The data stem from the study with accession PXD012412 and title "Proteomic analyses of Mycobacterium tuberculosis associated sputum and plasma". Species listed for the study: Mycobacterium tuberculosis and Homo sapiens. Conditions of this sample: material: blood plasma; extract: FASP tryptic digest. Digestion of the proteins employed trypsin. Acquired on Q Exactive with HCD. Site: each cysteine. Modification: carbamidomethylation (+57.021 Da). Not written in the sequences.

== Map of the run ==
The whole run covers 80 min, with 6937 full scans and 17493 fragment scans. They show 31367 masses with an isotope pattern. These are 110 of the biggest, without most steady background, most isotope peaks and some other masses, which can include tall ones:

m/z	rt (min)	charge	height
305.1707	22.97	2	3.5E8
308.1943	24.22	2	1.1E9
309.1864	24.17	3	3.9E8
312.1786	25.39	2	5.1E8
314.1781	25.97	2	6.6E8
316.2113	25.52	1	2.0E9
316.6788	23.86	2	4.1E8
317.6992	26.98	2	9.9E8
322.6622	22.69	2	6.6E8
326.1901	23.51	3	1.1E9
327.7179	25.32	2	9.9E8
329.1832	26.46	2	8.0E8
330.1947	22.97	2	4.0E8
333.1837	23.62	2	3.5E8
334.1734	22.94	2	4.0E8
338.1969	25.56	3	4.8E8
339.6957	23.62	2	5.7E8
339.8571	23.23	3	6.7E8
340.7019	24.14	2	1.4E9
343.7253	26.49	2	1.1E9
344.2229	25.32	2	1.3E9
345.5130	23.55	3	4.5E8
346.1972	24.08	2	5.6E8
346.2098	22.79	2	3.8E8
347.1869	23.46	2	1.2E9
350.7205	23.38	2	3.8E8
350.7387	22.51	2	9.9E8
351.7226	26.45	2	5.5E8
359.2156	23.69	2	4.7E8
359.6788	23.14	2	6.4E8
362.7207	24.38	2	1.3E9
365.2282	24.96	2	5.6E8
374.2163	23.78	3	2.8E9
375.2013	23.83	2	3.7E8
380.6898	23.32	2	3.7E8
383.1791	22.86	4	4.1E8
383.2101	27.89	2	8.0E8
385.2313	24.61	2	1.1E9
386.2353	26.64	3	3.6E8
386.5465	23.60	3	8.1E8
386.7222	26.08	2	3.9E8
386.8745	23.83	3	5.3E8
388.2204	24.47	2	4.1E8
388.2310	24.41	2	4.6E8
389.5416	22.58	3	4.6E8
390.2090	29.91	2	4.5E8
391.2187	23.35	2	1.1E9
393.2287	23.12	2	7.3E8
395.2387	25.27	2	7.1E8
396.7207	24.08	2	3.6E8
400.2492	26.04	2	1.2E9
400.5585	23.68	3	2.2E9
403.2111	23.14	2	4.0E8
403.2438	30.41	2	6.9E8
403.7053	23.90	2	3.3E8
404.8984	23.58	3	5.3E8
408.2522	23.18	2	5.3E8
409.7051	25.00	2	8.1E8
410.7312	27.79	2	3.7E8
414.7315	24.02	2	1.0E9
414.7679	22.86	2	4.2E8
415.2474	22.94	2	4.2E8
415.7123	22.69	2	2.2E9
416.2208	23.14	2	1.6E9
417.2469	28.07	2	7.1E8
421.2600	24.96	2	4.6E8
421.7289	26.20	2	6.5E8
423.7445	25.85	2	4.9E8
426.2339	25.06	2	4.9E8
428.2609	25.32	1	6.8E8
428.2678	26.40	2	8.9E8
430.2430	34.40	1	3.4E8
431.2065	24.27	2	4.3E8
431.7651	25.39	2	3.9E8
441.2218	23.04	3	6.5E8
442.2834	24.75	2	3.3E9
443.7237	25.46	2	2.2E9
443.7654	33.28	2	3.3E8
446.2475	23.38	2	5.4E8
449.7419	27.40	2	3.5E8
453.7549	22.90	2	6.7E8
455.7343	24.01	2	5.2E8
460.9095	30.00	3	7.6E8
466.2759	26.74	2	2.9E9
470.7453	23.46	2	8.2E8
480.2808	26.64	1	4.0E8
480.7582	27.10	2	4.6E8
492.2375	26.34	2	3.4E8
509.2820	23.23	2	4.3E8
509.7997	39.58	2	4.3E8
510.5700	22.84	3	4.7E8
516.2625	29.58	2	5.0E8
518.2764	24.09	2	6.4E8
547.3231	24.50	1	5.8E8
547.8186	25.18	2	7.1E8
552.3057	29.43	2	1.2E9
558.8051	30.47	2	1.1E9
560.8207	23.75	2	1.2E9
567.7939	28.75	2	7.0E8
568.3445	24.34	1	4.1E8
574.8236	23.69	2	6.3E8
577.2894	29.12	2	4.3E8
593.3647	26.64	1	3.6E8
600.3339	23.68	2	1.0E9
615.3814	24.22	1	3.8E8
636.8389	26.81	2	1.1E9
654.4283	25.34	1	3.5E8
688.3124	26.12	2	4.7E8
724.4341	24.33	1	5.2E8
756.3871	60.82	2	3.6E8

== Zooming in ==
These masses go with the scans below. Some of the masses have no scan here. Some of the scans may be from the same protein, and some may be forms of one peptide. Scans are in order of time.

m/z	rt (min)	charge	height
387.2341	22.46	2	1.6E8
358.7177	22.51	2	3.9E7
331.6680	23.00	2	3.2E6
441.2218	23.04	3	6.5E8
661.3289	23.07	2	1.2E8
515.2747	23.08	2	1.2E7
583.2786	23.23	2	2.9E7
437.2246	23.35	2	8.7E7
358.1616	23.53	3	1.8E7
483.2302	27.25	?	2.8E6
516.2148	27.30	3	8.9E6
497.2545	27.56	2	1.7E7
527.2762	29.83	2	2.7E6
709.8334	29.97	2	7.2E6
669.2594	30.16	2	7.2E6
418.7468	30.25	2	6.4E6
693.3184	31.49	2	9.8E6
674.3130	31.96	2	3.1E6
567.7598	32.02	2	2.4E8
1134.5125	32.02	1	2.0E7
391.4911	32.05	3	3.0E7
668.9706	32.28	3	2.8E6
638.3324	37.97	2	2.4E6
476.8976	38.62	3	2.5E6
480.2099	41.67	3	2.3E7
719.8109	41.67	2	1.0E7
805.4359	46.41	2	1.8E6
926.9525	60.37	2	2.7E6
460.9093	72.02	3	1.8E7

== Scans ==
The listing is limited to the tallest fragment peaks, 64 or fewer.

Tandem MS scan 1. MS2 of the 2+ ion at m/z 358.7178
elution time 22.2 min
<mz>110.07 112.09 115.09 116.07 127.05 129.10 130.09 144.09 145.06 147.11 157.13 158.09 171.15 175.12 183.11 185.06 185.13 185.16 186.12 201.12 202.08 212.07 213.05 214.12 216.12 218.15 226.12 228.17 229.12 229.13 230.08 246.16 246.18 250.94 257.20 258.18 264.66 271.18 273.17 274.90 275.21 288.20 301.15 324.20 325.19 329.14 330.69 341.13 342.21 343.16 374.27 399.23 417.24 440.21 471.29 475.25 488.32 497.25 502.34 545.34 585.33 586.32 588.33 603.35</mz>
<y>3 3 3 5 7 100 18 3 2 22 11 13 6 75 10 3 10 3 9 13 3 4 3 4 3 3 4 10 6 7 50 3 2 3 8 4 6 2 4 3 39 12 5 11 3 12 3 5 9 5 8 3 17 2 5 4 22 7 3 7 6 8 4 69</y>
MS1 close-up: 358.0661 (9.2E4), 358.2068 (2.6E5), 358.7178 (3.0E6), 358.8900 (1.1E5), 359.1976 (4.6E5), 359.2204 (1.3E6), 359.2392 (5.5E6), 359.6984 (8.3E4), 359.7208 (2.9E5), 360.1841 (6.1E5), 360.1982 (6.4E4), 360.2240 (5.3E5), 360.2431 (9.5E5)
Candidate peptides: {"KAAQAAR picked at isotope +1": "55%", "KGGARAR picked at isotope +1": "10%", "IALNSAK": "5%", "anything else": "30%"}
More than one sequence is compatible with the scan.
Protein: Centriolin (CNTRL, Q7Z7A1), if the peptide is right
Assignments for the leading candidate:
- y1, 175.12
- y2, 246.16
- b3, 271.18
- b4, 399.23
- y1-NH3, 158.09
- y2-NH3, 229.13
- b2-NH3, 183.11
- Imm-R-NH3, 112.09

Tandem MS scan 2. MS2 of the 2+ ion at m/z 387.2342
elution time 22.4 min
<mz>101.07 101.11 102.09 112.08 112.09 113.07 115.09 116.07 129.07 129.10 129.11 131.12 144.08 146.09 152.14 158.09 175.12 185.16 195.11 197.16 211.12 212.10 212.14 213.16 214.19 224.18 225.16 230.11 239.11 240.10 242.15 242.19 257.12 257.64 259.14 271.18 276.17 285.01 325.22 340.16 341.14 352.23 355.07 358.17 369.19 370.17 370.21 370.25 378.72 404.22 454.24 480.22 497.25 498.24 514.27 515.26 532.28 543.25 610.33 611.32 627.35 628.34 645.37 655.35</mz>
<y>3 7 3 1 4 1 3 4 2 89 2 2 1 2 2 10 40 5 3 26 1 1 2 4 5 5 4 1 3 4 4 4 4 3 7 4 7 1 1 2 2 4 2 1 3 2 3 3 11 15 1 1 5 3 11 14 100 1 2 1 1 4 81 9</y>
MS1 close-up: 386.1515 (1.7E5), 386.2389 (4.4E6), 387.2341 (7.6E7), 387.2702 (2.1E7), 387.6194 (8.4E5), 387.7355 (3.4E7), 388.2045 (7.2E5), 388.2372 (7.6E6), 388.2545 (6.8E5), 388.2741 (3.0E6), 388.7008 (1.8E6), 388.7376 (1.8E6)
Candidate peptides: {"KLAGATGR": "85%", "KLAGAGTR": "10%"}
These differ by one swap of neighbours.
Protein: Peroxisomal 2,4-dienoyl-CoA reductase [(3E)-enoyl-CoA-producing] (DECR2, Q9NUI1)
Assignments for the leading candidate:
- y1, 175.12
- y4, 404.22
- y6, 532.28
- y7, 645.37
- b2, 242.19
- b4, 370.25
- y1-NH3, 158.09
- y6-H2O, 514.27
- y6-NH3, 515.26
- y6-H2O^2+, 257.64
- y7-H2O, 627.35
- y7-NH3, 628.34
- b2-H2O, 224.18
- b2-NH3, 225.16
- b4-H2O, 352.23
- b5-H2O^2+, 212.14
- a1, 101.11
- a2, 214.19
- p-NH3^2+, 378.72
- internal AG-CO, 101.07
- internal AG, 129.07
- internal GAT-H2O, 212.10
- internal GAT, 230.11
- internal LAG, 242.15
- Imm-R-NH3, 112.09

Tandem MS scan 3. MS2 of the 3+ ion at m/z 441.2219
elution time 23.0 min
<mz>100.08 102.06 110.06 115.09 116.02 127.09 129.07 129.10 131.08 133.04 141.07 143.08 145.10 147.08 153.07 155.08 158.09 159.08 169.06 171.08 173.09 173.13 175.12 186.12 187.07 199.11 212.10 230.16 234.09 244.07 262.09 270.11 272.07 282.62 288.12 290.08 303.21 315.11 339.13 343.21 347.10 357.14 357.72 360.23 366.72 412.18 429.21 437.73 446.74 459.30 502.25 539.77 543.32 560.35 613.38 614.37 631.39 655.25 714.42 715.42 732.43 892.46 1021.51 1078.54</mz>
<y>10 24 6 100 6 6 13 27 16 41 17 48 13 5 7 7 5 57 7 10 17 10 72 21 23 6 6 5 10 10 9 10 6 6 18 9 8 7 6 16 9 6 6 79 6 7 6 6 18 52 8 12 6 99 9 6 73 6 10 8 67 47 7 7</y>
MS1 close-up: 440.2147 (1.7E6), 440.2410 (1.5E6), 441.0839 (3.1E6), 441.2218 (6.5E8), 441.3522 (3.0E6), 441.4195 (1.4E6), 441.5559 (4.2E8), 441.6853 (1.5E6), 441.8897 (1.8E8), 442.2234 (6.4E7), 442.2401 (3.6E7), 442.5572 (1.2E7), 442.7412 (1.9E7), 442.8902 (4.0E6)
Candidate peptides: {"AATGECTATVGKR": "99%"}
Protein: Kininogen-1 (KNG1, P01042)
Assignments:
- y1, 175.12
- y2, 303.21
- y3, 360.23
- y4, 459.30
- y4^2+, 230.16
- y5, 560.35
- y6, 631.39
- y7, 732.43
- y7^2+, 366.72
- y8, 892.46
- y8^2+, 446.74
- y9, 1021.51
- y10, 1078.54
- y10^2+, 539.77
- b2, 143.08
- y1-NH3, 158.09
- y3-NH3, 343.21
- y5-NH3, 543.32
- y6-H2O, 613.38
- y6-NH3, 614.37
- y7-H2O, 714.42
- y7-H2O^2+, 357.72
- y8-H2O^2+, 437.73
- y9-H2O^2+, 502.25
- b5-H2O, 412.18
- a2, 115.09
- internal TG-CO, 131.08
- internal TG-H2O, 141.07
- internal AT-CO, 145.10
- internal AT-H2O, 155.08
- internal TG, 159.08
- internal GE-H2O, 169.06
- internal AT, 173.09
- internal GK, 186.12
- internal GE, 187.07
- internal CT-CO, 234.09
- internal CT-H2O, 244.07
- internal CT, 262.09
- internal TGE-H2O, 270.11
- internal EC-H2O, 272.07
- internal TGE, 288.12
- internal EC, 290.08
- internal GEC, 347.10
- Imm-E, 102.06
- Imm-C(cam), 133.04

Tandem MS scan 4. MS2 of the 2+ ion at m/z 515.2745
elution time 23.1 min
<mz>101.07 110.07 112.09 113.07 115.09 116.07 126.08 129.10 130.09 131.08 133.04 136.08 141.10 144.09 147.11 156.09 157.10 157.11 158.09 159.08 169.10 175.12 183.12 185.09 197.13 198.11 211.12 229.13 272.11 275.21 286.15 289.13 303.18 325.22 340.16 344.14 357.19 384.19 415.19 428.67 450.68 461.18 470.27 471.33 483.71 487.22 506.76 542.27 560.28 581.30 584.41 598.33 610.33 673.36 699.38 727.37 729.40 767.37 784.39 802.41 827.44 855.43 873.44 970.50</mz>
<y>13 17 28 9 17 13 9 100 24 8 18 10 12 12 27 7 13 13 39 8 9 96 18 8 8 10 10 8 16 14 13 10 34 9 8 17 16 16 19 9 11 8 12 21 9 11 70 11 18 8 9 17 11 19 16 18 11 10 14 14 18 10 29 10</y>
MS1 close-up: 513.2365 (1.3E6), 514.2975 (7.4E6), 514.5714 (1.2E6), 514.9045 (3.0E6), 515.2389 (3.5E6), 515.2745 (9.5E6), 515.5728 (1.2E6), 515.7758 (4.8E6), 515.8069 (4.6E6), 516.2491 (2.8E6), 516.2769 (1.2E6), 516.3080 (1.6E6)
Candidate peptides: {"RAELQEGAR": "99%"}
Protein: Apolipoprotein A-I (APOA1, P02647)
Assignments:
- y1, 175.12
- y3, 303.18
- y5, 560.28
- y6, 673.36
- y7, 802.41
- y8, 873.44
- b3, 357.19
- b4, 470.27
- b5, 598.33
- b6, 727.37
- b7, 784.39
- b8, 855.43
- y1-H2O, 157.11
- y1-NH3, 158.09
- y2-NH3, 229.13
- y3-NH3, 286.15
- y4-NH3, 415.19
- y5-H2O, 542.27
- b2-NH3, 211.12
- b3-NH3, 340.16
- b5-NH3, 581.30
- b7-NH3, 767.37
- b7-NH3^2+, 384.19
- a6, 699.38
- a8, 827.44
- p-NH3^2+, 506.76
- Imm-Q, 101.07
- Imm-R-NH3, 112.09

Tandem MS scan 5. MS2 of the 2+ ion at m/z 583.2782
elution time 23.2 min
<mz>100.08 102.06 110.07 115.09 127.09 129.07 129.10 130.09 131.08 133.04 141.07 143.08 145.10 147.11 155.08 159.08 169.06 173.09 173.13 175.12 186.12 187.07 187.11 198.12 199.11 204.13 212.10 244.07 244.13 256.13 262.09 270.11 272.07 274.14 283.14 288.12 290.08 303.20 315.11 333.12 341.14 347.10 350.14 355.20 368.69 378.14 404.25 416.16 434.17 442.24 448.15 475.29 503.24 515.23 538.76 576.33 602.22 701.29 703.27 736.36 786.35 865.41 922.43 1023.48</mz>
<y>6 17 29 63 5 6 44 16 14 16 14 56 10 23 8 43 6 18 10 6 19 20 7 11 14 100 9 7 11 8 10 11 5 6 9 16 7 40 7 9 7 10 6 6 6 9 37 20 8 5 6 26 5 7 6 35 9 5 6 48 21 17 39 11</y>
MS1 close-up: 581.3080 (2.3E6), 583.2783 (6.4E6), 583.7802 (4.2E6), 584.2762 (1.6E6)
Against scan 3, the neutral mass is about 156.10 Da lighter. Shared peaks include that scan's b2. Moved by the same mass: that scan's y2 to 147.11 (y1 here), y3 to 204.13 (y2 here), y4 to 303.20 (y3 here), y5 to 404.25 (y4 here), y6 to 475.29 (y5 here).
Candidate peptides: {"AATGECTATVGK": "99%"}
Protein: Kininogen-1 (KNG1, P01042)
Assignments:
- y1, 147.11
- y2, 204.13
- y3, 303.20
- y4, 404.25
- y5, 475.29
- y6, 576.33
- y7, 736.36
- y7^2+, 368.69
- y8, 865.41
- y9, 922.43
- y10, 1023.48
- b2, 143.08
- b3, 244.13
- y1-H2O, 129.10
- y1-NH3, 130.09
- y2-H2O, 186.12
- y2-NH3, 187.11
- y10-H2O^2+, 503.24
- y11-H2O^2+, 538.76
- b4-H2O, 283.14
- a2, 115.09
- internal TG-CO, 131.08
- internal TG-H2O, 141.07
- internal AT-CO, 145.10
- internal AT-H2O, 155.08
- internal TG, 159.08
- internal GE-H2O, 169.06
- internal AT, 173.09
- internal GE, 187.07
- internal CT-H2O, 244.07
- internal TAT-H2O, 256.13
- internal CT, 262.09
- internal TGE-H2O, 270.11
- internal EC-H2O, 272.07
- internal TAT, 274.14
- internal TGE, 288.12
- internal EC, 290.08
- internal CTA-H2O, 315.11
- internal CTA, 333.12
- internal GEC, 347.10
- internal CTAT, 434.17
- internal TGEC, 448.15
- Imm-E, 102.06
- Imm-C(cam), 133.04

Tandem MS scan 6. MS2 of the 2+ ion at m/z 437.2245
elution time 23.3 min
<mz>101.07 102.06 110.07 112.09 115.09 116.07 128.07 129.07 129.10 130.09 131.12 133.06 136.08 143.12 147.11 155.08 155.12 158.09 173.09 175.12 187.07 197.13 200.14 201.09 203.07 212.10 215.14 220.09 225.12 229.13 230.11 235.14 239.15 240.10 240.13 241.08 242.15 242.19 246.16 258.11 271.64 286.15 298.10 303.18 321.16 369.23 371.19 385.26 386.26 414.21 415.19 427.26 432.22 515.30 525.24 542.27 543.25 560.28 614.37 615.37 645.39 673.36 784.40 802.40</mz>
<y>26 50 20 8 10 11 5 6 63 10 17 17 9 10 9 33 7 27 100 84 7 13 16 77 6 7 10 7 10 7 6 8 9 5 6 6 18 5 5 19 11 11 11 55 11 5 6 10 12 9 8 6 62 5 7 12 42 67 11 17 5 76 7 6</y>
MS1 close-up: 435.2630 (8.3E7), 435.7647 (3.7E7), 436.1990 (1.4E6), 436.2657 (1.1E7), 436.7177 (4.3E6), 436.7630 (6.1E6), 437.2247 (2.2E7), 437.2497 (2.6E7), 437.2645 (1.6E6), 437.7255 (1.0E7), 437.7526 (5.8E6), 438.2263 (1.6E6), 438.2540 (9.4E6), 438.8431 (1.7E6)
Against scan 4, this peptide measures about 156.10 Da lighter. Shared peaks include that scan's y1, y3, y5, y6 and y7. Shifted by that mass: scan 4's b3 to 201.09 (b2 here).
Candidate peptides: {"AELQEGAR": "99%"}
Protein: Apolipoprotein A-I (APOA1, P02647)
Assignments:
- y1, 175.12
- y2, 246.16
- y3, 303.18
- y4, 432.22
- y5, 560.28
- y6, 673.36
- y7, 802.40
- b2, 201.09
- y1-NH3, 158.09
- y2-NH3, 229.13
- y3-NH3, 286.15
- y4-H2O, 414.21
- y4-NH3, 415.19
- y5-H2O, 542.27
- y5-NH3, 543.25
- y5-H2O^2+, 271.64
- y7-H2O, 784.40
- a2, 173.09
- internal GA, 129.07
- internal EG, 187.07
- internal QE-CO, 230.11
- internal QE-H2O, 240.10
- internal LQ, 242.15
- internal QE, 258.11
- internal ELQ, 371.19
- Imm-Q, 101.07
- Imm-E, 102.06
- Imm-R-NH3, 112.09

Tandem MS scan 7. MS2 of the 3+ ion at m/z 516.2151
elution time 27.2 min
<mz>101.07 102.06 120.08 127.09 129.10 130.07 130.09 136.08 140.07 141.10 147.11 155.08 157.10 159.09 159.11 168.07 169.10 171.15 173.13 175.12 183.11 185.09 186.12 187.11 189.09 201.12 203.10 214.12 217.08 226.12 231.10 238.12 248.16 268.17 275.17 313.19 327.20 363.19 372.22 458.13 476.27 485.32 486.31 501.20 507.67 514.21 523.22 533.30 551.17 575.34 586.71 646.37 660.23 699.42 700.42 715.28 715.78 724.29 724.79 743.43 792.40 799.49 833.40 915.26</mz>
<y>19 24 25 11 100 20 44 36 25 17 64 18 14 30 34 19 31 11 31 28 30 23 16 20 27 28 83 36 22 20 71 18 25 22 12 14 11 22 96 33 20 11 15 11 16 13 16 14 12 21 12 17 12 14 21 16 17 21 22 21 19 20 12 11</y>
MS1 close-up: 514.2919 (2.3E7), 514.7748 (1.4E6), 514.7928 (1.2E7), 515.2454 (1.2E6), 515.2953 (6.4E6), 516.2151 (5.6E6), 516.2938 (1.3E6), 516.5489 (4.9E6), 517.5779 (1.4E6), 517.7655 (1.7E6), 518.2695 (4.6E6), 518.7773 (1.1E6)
Candidate peptides: {"VSEADSSNADWVTK + a calcium ion in place of two protons (+37.947 Da) (site open)": "40%", "anything else": "60%"}
Protein: Complement factor B (CFB, P00751), if the peptide is right
Assignments:
- y1, 147.11
- y2, 248.16
- y4, 533.30
- y9^2+, 523.22
- y13^2+, 724.29
- b2, 187.11
- y1-H2O, 129.10
- y1-NH3, 130.09
- y9-H2O^2+, 514.21
- y13-H2O^2+, 715.28
- y13-NH3^2+, 715.78
- b2-H2O, 169.10
- a2, 159.11
- Imm-E, 102.06
- Imm-W, 159.09
- y13^2+ 13C, 724.79

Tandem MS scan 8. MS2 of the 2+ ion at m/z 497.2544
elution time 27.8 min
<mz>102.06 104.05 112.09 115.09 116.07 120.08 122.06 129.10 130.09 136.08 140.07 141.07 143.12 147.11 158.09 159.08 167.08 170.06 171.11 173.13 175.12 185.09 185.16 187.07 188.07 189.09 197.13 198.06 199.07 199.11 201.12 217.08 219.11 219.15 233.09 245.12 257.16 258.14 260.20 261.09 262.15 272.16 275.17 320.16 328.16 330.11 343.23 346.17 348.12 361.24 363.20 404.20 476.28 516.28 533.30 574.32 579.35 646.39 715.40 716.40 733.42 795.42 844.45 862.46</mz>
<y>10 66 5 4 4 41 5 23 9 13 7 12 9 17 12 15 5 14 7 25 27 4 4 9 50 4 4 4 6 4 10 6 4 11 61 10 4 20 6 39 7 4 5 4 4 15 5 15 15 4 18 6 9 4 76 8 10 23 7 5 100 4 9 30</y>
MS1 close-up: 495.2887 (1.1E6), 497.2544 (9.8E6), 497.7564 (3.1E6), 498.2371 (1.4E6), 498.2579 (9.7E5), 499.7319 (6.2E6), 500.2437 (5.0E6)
Candidate peptides: {"MESLGITSR": "99%"}
Protein: Complement component C8 alpha chain (C8A, P07357)
Assignments:
- y1, 175.12
- y2, 262.15
- y3, 363.20
- y4, 476.28
- y5, 533.30
- y6, 646.39
- y7, 733.42
- y8, 862.46
- b2, 261.09
- b3, 348.12
- y1-NH3, 158.09
- y2-NH3, 245.12
- y3-NH3, 346.17
- y5-NH3, 516.28
- y7-H2O, 715.40
- y7-NH3, 716.40
- y8-H2O, 844.45
- b3-H2O, 330.11
- a2, 233.09
- internal LG-CO, 143.12
- internal LG, 171.11
- internal SL-CO, 173.13
- internal TS, 189.09
- internal ES-H2O, 199.07
- internal SL, 201.12
- internal ES, 217.08
- internal SLG, 258.14
- internal GIT, 272.16
- Imm-E, 102.06
- Imm-M, 104.05
- Imm-R-NH3, 112.09

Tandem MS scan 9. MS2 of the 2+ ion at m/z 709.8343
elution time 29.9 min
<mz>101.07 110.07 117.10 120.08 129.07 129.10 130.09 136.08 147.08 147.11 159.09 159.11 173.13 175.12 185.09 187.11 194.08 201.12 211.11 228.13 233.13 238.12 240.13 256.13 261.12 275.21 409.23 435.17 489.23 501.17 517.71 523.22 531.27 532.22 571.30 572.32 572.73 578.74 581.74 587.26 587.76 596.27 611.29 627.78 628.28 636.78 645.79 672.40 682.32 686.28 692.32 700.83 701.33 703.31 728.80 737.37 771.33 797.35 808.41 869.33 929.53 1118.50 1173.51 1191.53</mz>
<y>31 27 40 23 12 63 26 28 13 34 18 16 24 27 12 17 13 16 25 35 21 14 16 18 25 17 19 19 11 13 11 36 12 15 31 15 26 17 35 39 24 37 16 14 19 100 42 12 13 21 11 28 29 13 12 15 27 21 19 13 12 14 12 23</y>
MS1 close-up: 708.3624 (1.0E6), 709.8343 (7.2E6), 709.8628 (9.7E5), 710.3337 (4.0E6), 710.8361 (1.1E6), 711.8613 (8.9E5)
Candidate peptides: {"VQPYLDDFQKK plus a calcium ion in place of two protons (+37.947 Da), site not determined": "90%"}
Protein: Apolipoprotein A-I (APOA1, P02647)
Assignments:
- y1, 147.11
- y2, 275.21
- y5, 703.31
- y9, 1191.53
- y9^2+, 596.27
- b2, 228.13
- b7, 869.33
- b10^2+, 636.78
- y1-H2O, 129.10
- y1-NH3, 130.09
- y5-NH3, 686.28
- y9-H2O^2+, 587.26
- y9-NH3^2+, 587.76
- b2-NH3, 211.11
- b10-H2O^2+, 627.78
- p-H2O^2+, 700.83
- internal PYLD, 489.23
- Imm-Q, 101.07
- Imm-F, 120.08
- Imm-Y, 136.08
- b10-H2O^2+ 13C, 628.28
- p-H2O^2+ 13C, 701.33

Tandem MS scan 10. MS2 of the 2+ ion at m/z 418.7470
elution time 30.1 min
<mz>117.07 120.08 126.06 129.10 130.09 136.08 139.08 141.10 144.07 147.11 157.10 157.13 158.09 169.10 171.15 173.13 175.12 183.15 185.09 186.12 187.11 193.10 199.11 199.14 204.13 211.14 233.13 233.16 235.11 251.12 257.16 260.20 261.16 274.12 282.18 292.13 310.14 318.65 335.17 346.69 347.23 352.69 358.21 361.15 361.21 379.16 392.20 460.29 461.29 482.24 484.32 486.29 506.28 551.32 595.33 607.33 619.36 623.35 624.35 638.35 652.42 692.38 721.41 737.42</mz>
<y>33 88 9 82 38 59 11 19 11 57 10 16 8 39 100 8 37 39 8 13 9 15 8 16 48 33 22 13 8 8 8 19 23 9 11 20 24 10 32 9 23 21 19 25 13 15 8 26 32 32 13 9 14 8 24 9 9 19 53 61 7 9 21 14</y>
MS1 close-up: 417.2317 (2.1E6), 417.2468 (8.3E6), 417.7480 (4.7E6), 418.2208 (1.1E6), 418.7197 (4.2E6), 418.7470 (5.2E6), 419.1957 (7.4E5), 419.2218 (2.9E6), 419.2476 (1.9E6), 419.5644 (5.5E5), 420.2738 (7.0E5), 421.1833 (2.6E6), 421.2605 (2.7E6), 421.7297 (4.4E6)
Candidate peptides: {"VVSGFSLK": "99%"}
Protein: Coagulation factor XI (F11, P03951)
Assignments:
- y1, 147.11
- y2, 260.20
- y3, 347.23
- y5, 551.32
- y6, 638.35
- y7, 737.42
- b2, 199.14
- y1-H2O, 129.10
- y1-NH3, 130.09
- a2, 171.15
- internal SGF-H2O, 274.12
- internal SGF, 292.13
- internal SGFS, 379.16
- Imm-F, 120.08

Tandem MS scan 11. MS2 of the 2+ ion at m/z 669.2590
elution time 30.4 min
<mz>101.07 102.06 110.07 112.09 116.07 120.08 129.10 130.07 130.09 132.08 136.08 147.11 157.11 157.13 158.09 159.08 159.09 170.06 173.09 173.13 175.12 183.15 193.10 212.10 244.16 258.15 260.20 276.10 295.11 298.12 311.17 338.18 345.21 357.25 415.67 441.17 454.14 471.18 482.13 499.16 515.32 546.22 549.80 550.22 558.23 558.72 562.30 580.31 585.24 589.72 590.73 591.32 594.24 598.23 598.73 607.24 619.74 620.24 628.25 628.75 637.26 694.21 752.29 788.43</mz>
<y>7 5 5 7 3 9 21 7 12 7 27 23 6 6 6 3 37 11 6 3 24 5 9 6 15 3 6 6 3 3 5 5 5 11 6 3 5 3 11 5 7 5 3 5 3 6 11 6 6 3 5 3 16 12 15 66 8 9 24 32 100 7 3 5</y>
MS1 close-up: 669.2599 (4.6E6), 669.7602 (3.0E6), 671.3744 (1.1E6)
Candidate peptides: {"WQEEM(+15.99)ELYR plus a calcium ion in place of two protons (+37.947 Da), site not determined": "30%", "anything else": "70%"}
Protein: Apolipoprotein A-I (APOA1, P02647), if the peptide is right
Assignments:
- y1, 175.12
- y2, 338.18
- y4, 580.31
- b3, 482.13
- y1-H2O, 157.11
- y1-NH3, 158.09
- y4-H2O, 562.30
- b2-NH3, 298.12
- a3, 454.14
- p-CH4SO^2+, 637.26
- Imm-Q, 101.07
- Imm-E, 102.06
- Imm-R-NH3, 112.09
- Imm-Y, 136.08
- Imm-W, 159.09

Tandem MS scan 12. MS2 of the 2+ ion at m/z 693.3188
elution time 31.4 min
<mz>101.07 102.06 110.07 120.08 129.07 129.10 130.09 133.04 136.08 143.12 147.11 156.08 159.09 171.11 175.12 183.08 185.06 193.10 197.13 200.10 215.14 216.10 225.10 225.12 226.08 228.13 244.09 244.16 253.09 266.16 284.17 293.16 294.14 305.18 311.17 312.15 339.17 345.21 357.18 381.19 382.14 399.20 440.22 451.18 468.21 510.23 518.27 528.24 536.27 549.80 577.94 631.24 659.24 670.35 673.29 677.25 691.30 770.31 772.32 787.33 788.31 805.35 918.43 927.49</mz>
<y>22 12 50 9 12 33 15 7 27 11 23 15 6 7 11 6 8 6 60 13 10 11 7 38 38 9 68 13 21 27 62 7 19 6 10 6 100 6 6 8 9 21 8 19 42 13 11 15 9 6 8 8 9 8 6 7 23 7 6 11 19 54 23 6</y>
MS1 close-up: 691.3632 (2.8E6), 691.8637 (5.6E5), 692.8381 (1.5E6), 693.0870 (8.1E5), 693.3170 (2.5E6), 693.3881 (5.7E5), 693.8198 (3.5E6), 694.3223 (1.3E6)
Candidate peptides: {"(-17.03)-QLNEINYEDHK": "99%"}
Protein: Complement factor B (CFB, P00751)
Assignments:
- y1, 147.11
- y2, 284.17
- y3, 399.20
- y4, 528.24
- y5, 691.30
- y6, 805.35
- y7, 918.43
- b2, 225.12
- b3, 339.17
- b4, 468.21
- y1-H2O, 129.10
- y1-NH3, 130.09
- y2-H2O, 266.16
- y3-H2O, 381.19
- y4-H2O, 510.23
- y6-H2O, 787.33
- y6-NH3, 788.31
- b4-NH3, 451.18
- a2, 197.13
- a3, 311.17
- a4, 440.22
- internal NE-CO, 216.10
- internal DH-CO, 225.10
- internal NE-H2O, 226.08
- internal LN, 228.13
- internal NE, 244.09
- internal DH, 253.09
- internal LNE, 357.18
- internal EDH, 382.14
- Imm-Q, 101.07
- Imm-E, 102.06
- Imm-H, 110.07
- Imm-Y, 136.08

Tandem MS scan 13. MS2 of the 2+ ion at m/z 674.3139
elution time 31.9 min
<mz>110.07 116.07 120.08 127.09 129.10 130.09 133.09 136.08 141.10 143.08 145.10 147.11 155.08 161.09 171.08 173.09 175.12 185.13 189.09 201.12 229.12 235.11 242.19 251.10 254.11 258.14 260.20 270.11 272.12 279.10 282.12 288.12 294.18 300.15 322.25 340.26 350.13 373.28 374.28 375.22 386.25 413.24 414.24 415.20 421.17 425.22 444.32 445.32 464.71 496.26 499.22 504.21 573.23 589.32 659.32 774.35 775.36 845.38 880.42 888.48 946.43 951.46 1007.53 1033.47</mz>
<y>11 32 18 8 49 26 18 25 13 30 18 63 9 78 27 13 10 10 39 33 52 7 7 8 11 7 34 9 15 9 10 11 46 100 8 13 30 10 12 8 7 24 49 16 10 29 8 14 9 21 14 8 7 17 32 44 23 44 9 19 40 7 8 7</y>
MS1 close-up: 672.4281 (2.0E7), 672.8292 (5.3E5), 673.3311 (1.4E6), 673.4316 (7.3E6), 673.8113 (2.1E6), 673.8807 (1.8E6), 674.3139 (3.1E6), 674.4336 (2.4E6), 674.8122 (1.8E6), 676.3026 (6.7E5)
Candidate peptides: {"GRTSTADYAMFK": "90%"}
Protein: Fibrinogen gamma chain (FGG, P02679)
Assignments:
- y1, 147.11
- y2, 294.18
- y3, 425.22
- y4, 496.26
- y5, 659.32
- y6, 774.35
- y7, 845.38
- y8, 946.43
- y9, 1033.47
- y1-H2O, 129.10
- y1-NH3, 130.09
- y8-H2O^2+, 464.71
- internal TAD-H2O, 270.11
- internal TAD, 288.12
- internal ADY, 350.13
- internal ADYA, 421.17
- Imm-F, 120.08
- Imm-Y, 136.08

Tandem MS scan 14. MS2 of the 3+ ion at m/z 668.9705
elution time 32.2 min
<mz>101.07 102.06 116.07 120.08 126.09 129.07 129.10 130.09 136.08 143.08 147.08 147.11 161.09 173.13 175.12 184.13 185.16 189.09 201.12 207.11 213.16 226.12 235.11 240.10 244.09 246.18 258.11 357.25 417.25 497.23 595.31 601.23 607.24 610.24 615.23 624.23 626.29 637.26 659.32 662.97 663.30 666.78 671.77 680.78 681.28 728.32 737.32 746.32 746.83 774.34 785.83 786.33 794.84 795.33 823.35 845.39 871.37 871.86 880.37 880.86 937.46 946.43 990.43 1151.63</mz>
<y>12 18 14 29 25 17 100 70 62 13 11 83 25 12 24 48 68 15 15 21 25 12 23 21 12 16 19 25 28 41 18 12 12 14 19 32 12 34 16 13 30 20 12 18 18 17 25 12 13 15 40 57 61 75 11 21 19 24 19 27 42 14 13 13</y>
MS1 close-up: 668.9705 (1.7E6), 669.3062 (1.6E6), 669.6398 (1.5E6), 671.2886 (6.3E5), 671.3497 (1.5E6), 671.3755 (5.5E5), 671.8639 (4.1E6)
Compared with scan 13, the neutral mass is about 657.28 Da heavier. The peaks in common include that scan's y1, y5, y6, y7 and y8.
Candidate peptides: {"LEDWNGRTSTADYAMFK": "75%", "anything else": "25%"}
Protein: Fibrinogen gamma chain (FGG, P02679), if the peptide is right
Assignments:
- y1, 147.11
- y5, 659.32
- y6, 774.34
- y7, 845.39
- y8, 946.43
- y1-H2O, 129.10
- y1-NH3, 130.09
- b13-H2O^2+, 746.32
- b13-NH3^2+, 746.83
- p-H2O^3+, 662.97
- p-NH3^3+, 663.30
- Imm-E, 102.06
- Imm-F, 120.08
- Imm-Y, 136.08

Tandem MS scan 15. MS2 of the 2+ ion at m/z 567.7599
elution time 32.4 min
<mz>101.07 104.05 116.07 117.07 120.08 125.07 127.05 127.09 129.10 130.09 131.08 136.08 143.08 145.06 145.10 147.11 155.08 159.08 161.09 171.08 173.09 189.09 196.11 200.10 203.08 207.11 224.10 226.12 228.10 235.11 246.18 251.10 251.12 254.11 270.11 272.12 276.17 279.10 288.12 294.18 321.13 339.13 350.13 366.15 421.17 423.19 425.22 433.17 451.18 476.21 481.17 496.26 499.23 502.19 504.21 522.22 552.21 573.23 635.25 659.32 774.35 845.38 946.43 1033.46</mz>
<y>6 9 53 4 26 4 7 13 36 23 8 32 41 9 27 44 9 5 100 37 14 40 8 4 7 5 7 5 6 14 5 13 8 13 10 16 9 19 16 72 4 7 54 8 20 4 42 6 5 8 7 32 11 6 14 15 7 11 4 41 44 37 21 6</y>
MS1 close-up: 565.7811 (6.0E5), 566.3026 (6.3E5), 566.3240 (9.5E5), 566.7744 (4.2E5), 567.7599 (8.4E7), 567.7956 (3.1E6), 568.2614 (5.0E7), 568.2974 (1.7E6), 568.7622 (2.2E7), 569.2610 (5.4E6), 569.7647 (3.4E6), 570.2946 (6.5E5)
Relative to scan 13, this peptide measures about 213.11 Da lighter. Shared peaks include that scan's y2, y3, y4, y5, y6, y7, y8 and y9.
Candidate peptides: {"TSTADYAMFK": "99%"}
Protein: Fibrinogen gamma chain (FGG, P02679)
Assignments:
- y1, 147.11
- y2, 294.18
- y3, 425.22
- y4, 496.26
- y5, 659.32
- y6, 774.35
- y7, 845.38
- y8, 946.43
- y9, 1033.46
- b2, 189.09
- y1-H2O, 129.10
- y1-NH3, 130.09
- y2-H2O, 276.17
- b2-H2O, 171.08
- b3-H2O, 272.12
- a2, 161.09
- internal TA-CO, 145.10
- internal TA-H2O, 155.08
- internal TA, 173.09
- internal AM, 203.08
- internal YA-CO, 207.11
- internal YA, 235.11
- internal DY-CO, 251.10
- internal TAD-H2O, 270.11
- internal DY, 279.10
- internal TAD, 288.12
- internal ADY, 350.13
- internal YAM, 366.15
- internal ADYA, 421.17
- internal TADY, 451.18
- internal DYAM, 481.17
- Imm-M, 104.05
- Imm-F, 120.08
- Imm-Y, 136.08

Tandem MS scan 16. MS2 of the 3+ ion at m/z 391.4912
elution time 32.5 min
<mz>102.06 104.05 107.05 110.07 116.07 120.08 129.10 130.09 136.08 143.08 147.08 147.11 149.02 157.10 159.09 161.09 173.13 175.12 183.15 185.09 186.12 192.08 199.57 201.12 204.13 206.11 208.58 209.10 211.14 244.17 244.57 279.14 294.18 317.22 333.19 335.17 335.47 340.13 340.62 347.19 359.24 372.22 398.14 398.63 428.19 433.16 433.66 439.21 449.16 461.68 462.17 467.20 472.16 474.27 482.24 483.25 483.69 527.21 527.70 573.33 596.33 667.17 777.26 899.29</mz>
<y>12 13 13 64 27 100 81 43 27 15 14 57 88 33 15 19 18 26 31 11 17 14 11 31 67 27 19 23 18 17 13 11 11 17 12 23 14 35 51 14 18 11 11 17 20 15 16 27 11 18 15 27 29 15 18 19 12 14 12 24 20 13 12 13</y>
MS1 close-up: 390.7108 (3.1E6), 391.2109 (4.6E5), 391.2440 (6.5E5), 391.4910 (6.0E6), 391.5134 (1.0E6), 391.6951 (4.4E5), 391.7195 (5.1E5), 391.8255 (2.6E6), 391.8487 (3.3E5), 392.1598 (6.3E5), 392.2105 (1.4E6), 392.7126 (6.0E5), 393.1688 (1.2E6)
Candidate peptides: {"TSTADYAMFK + a calcium ion in place of two protons (+37.947 Da) (site open)": "40%", "anything else": "60%"}
Protein: Fibrinogen gamma chain (FGG, P02679), if the peptide is right
Assignments:
- y1, 147.11
- y2, 294.18
- y1-H2O, 129.10
- y1-NH3, 130.09
- y6-NH3^2+, 398.14
- y7-H2O^2+, 433.16
- y7-NH3^2+, 433.66
- y8-H2O^2+, 483.69
- y9-H2O^2+, 527.21
- y9-NH3^2+, 527.70
- a2, 161.09
- Imm-M, 104.05
- Imm-F, 120.08
- Imm-Y, 136.08

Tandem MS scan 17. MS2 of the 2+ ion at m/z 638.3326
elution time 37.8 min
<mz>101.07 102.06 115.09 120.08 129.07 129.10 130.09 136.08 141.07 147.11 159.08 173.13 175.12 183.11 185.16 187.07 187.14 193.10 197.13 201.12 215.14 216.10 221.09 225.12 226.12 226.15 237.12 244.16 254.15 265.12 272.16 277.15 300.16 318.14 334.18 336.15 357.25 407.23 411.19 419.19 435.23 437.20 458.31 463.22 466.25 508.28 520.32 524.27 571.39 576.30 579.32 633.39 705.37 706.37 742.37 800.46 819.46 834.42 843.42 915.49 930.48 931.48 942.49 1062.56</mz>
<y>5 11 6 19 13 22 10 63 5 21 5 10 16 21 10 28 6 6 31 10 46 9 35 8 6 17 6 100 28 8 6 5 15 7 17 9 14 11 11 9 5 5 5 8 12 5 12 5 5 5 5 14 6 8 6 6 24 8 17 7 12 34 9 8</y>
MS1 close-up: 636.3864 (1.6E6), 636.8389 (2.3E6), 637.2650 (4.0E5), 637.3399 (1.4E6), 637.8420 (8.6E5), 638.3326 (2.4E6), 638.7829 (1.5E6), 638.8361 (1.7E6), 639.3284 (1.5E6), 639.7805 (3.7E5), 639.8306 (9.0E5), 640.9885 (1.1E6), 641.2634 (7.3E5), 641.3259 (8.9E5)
Candidate peptides: {"YGLVTYATYPK": "99%"}
Protein: Complement factor B (CFB, P00751)
Assignments:
- y1, 147.11
- y2, 244.16
- y3, 407.23
- y4, 508.28
- y5, 579.32
- y6, 742.37
- y7, 843.42
- y8, 942.49
- b2, 221.09
- b3, 334.18
- y1-H2O, 129.10
- y1-NH3, 130.09
- y2-H2O, 226.15
- a2, 193.10
- internal TYA-H2O, 318.14
- internal TYA, 336.15
- internal VTYA, 435.23
- internal TYAT, 437.20
- Imm-Y, 136.08

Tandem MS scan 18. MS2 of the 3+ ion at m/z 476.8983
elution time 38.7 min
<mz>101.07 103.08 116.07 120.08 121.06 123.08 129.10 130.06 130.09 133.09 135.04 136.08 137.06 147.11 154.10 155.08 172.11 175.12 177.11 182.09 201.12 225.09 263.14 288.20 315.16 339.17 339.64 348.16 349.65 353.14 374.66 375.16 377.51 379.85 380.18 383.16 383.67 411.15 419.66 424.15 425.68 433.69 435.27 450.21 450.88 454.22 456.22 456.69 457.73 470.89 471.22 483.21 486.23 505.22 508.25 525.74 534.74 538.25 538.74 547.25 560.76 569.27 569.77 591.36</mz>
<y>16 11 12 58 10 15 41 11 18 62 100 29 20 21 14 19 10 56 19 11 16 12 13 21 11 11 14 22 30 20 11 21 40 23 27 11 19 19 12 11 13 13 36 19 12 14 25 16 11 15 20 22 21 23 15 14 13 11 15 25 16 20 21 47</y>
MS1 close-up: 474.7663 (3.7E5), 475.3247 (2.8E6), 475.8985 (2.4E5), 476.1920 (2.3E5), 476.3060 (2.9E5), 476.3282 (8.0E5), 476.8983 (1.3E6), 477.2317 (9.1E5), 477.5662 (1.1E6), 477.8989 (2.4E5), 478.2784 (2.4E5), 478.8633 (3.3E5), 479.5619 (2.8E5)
Candidate peptides: {"QAVDTAVDGVFIR with a calcium ion in place of two protons (+37.947 Da) (unlocalised)": "90%"}
Protein: Inter-alpha-trypsin inhibitor heavy chain H1 (ITIH1, P19827)
Assignments:
- y1, 175.12
- y2, 288.20
- y3, 435.27
- y5, 591.36
- y8^2+, 457.73
- y9^2+, 508.25
- y10^3+, 377.51
- b2-H2O, 182.09
- a1, 101.07
- a2, 172.11
- p-H2O^3+, 470.89
- p-NH3^3+, 471.22
- Imm-F, 120.08

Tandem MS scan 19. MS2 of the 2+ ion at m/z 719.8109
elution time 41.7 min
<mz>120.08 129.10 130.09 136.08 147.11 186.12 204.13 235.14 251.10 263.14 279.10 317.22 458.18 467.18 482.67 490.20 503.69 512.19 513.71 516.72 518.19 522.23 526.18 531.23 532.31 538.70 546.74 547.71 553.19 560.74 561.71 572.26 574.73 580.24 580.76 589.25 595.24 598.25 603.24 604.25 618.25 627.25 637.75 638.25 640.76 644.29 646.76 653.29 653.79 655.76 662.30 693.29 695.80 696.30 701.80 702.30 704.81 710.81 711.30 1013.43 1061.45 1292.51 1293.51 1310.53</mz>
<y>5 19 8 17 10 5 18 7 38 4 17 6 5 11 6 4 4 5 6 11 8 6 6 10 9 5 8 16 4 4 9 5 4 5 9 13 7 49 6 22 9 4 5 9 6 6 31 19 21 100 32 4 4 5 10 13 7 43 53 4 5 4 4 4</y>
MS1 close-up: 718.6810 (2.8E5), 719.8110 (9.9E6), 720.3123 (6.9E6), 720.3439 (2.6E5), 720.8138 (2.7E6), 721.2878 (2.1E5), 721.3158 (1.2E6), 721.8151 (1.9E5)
Candidate peptides: {"DYVSQFEGSALGK plus a calcium ion in place of two protons (+37.947 Da), site not determined": "90%"}
Protein: Apolipoprotein A-I (APOA1, P02647)
Assignments:
- y1, 147.11
- y2, 204.13
- y3, 317.22
- y6, 532.31
- y10, 1061.45
- y10^2+, 531.23
- y11^2+, 580.76
- y12^2+, 662.30
- b2, 279.10
- b12, 1292.51
- y1-H2O, 129.10
- y1-NH3, 130.09
- y2-H2O, 186.12
- y10-H2O^2+, 522.23
- y12-H2O^2+, 653.29
- a2, 251.10
- p-H2O^2+, 710.81
- internal YV-CO, 235.14
- internal YV, 263.14
- Imm-F, 120.08
- Imm-Y, 136.08
- y12-H2O^2+ 13C, 653.79
- p-H2O^2+ 13C, 711.30
- b12 13C, 1293.51

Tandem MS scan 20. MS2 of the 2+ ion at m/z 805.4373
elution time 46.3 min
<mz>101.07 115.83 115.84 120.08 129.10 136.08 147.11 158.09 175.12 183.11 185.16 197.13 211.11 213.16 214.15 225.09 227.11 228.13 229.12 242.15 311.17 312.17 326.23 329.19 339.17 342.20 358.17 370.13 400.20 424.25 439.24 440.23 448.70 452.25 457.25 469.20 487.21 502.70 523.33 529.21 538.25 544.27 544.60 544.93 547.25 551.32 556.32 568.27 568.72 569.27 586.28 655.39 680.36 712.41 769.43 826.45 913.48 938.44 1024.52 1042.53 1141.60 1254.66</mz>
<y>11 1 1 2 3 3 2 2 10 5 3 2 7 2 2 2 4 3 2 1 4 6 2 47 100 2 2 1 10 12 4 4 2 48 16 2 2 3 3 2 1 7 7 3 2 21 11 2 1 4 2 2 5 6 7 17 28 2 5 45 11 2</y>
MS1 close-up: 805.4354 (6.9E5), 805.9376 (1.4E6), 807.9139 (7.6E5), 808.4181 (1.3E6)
Candidate peptides: {"QVQLVQ(+0.98)SGGGVVQPGR": "99%"}
Protein: Immunoglobulin gamma-1 heavy chain (P0DOX5)
Assignments:
- y1, 175.12
- y3, 329.19
- y4, 457.25
- y5, 556.32
- y6, 655.39
- y7, 712.41
- y8, 769.43
- y9, 826.45
- y10, 913.48
- y11, 1042.53
- y12, 1141.60
- b2, 228.13
- y1-NH3, 158.09
- y3-NH3, 312.17
- y4-H2O, 439.24
- y4-NH3, 440.23
- y11-H2O, 1024.52
- b2-NH3, 211.11
- b3-NH3, 339.17
- b4-NH3, 452.25
- b5-NH3, 551.32
- b6-NH3, 680.36
- a1, 101.07
- internal LV-CO, 185.16
- internal LV, 213.16
- internal QL-CO, 214.15
- internal VQ(+0.98), 229.12
- internal QL, 242.15
- internal LVQ(+0.98), 342.20
- internal VVQP, 424.25

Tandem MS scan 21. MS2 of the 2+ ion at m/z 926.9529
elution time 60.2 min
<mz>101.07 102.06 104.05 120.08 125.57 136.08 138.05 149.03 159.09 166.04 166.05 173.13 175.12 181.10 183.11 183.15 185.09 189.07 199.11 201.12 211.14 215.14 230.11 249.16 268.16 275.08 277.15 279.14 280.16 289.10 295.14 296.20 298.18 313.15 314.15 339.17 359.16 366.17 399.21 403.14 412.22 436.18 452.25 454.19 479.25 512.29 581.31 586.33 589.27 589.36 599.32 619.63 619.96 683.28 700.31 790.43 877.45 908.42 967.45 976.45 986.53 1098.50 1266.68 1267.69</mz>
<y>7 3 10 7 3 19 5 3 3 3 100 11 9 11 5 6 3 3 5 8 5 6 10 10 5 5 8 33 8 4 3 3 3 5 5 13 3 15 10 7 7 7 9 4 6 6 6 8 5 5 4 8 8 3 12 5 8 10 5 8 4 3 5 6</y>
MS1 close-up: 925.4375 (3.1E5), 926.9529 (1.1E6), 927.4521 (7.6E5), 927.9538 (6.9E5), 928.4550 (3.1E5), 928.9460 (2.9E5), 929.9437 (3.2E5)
Candidate peptides: {"IYPTVNCQPLGMISLM(+15.99)": "80%", "anything else": "20%"}
Protein: Kininogen-1 (KNG1, P01042), if the peptide is right
Assignments:
- y1, 166.05
- y2, 279.14
- y3, 366.17
- y4, 479.25
- y8, 877.45
- b2, 277.15
- b8, 976.45
- y1-CH4SO, 102.06
- y2-CH4SO, 215.14
- a2, 249.16
- internal TV-CO, 173.13
- internal PT-H2O, 181.10
- internal TV-H2O, 183.11
- internal PL-CO, 183.15
- internal GM, 189.07
- internal PT, 199.11
- internal TV, 201.12
- internal PL, 211.14
- internal PLG, 268.16
- internal NC, 275.08
- internal PTV-H2O, 280.16
- internal CQ, 289.10
- internal PTV, 298.18
- internal PLGM, 399.21
- internal NCQ, 403.14
- internal PTVN, 412.22
- internal PLGMI, 512.29
- internal PLGMIS, 599.32
- internal PTVNCQ, 700.31
- Imm-Q, 101.07
- Imm-M, 104.05
- Imm-Y, 136.08

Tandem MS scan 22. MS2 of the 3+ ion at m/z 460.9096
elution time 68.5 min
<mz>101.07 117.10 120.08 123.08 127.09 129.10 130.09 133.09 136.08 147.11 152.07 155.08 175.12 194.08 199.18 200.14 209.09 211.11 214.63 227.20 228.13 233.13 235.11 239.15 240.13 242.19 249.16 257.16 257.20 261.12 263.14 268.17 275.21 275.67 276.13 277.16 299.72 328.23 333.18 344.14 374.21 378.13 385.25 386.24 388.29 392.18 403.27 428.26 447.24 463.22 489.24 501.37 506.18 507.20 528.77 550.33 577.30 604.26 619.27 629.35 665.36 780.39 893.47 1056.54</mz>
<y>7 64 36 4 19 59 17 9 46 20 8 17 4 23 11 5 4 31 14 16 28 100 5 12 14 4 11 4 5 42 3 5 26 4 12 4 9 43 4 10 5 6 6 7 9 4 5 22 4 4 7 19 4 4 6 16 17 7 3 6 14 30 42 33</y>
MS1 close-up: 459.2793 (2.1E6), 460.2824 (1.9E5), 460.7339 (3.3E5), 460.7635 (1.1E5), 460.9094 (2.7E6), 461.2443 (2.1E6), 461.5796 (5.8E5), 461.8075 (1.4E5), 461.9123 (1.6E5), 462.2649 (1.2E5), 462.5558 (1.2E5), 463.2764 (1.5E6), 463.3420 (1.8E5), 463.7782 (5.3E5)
Against scan 9, this peptide measures about 37.95 Da lighter. The peaks in common include scan 9's b2, y1 and y2. Moved by the same mass, divided by the ion's charge: that scan's y5 to 665.36, y9^2+ to 577.30.
Candidate peptides: {"VQPYLDDFQKK": "99%"}
Protein: Apolipoprotein A-I (APOA1, P02647)
Assignments:
- y1, 147.11
- y2, 275.21
- y3, 403.27
- y4, 550.33
- y4^2+, 275.67
- y5, 665.36
- y5^2+, 333.18
- y6, 780.39
- y7, 893.47
- y7^2+, 447.24
- y8, 1056.54
- y8^2+, 528.77
- y9^2+, 577.30
- b2, 228.13
- y1-H2O, 129.10
- y1-NH3, 130.09
- y2-H2O, 257.20
- y3-H2O, 385.25
- y3-NH3, 386.24
- b2-NH3, 211.11
- a2, 200.14
- internal LDD, 344.14
- internal PYL, 374.21
- internal DDF, 378.13
- internal YLD, 392.18
- internal DDFQ, 506.18
- internal YLDD, 507.20
- internal PYLDD, 604.26
- Imm-Q, 101.07
- Imm-F, 120.08
- Imm-Y, 136.08

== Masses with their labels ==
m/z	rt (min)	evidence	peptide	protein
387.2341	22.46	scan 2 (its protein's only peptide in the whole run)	KLAGATGR	DECR2 (rests on one peptide)
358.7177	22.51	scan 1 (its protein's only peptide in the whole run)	KAAQAAR picked at isotope +1 (uncertain)	CNTRL, if the peptide is right (rests on one peptide)
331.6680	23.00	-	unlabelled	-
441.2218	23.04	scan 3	AATGECTATVGKR	KNG1
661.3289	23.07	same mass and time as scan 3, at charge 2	AATGECTATVGKR	KNG1
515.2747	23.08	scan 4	RAELQEGAR	APOA1
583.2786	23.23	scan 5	AATGECTATVGK	KNG1
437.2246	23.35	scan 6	AELQEGAR	APOA1
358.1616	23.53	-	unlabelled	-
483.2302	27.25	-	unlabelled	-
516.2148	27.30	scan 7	VSEADSSNADWVTK plus a calcium ion in place of two protons (+37.947 Da), site not determined (only a guess)	CFB, if the peptide is right
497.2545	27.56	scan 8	MESLGITSR	C8A
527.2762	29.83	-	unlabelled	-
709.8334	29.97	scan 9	VQPYLDDFQKK and a calcium ion in place of two protons (+37.947 Da), position not fixed by the fragments	APOA1
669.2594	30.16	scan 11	WQEEM(+15.99)ELYR and a calcium ion in place of two protons (+37.947 Da), position not fixed by the fragments (only a guess)	APOA1, if the peptide is right
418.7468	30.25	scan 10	VVSGFSLK	F11
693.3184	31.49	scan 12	(-17.03)-QLNEINYEDHK	CFB
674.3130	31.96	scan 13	GRTSTADYAMFK	FGG
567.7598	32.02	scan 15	TSTADYAMFK	FGG
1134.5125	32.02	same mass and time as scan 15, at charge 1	TSTADYAMFK	FGG
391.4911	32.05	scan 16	TSTADYAMFK with a calcium ion in place of two protons (+37.947 Da) (unlocalised) (only a guess)	FGG, if the peptide is right
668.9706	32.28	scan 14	LEDWNGRTSTADYAMFK (uncertain)	FGG, if the peptide is right
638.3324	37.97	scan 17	YGLVTYATYPK	CFB
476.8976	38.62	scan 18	QAVDTAVDGVFIR with a calcium ion in place of two protons (+37.947 Da) (unlocalised)	ITIH1
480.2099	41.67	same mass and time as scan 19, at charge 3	DYVSQFEGSALGK, carrying a calcium ion in place of two protons (+37.947 Da) at an undetermined site	APOA1
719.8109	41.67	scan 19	DYVSQFEGSALGK with a calcium ion in place of two protons (+37.947 Da); the site is not settled	APOA1
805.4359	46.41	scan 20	QVQLVQ(+0.98)SGGGVVQPGR	Immunoglobulin gamma-1 heavy chain (P0DOX5)
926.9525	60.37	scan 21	IYPTVNCQPLGMISLM(+15.99) (uncertain)	KNG1, if the peptide is right
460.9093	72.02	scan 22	VQPYLDDFQKK	APOA1

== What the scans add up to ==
- Scans 3 and 5: 2 peptides of Kininogen-1 (KNG1, P01042). These scans cover residues 102-114 of its 644 residues. Scan 21 may belong here too.
- Scans 4, 6, 9, 19 and 22: 4 peptides of Apolipoprotein A-I (APOA1, P02647). These scans cover residues 52-64, 121-131 and 147-155 of its 267 residues. Scan 11 may belong here too.
- Scans 12 and 17: 2 peptides of Complement factor B (CFB, P00751). These scans cover residues 309-319 and 338-348 of its 764 residues. Scan 7 may belong here too.
- Scans 13 and 15: 2 peptides of Fibrinogen gamma chain (FGG, P02679). These scans cover residues 281-292 of its 453 residues. Scans 14 and 16 may belong here too.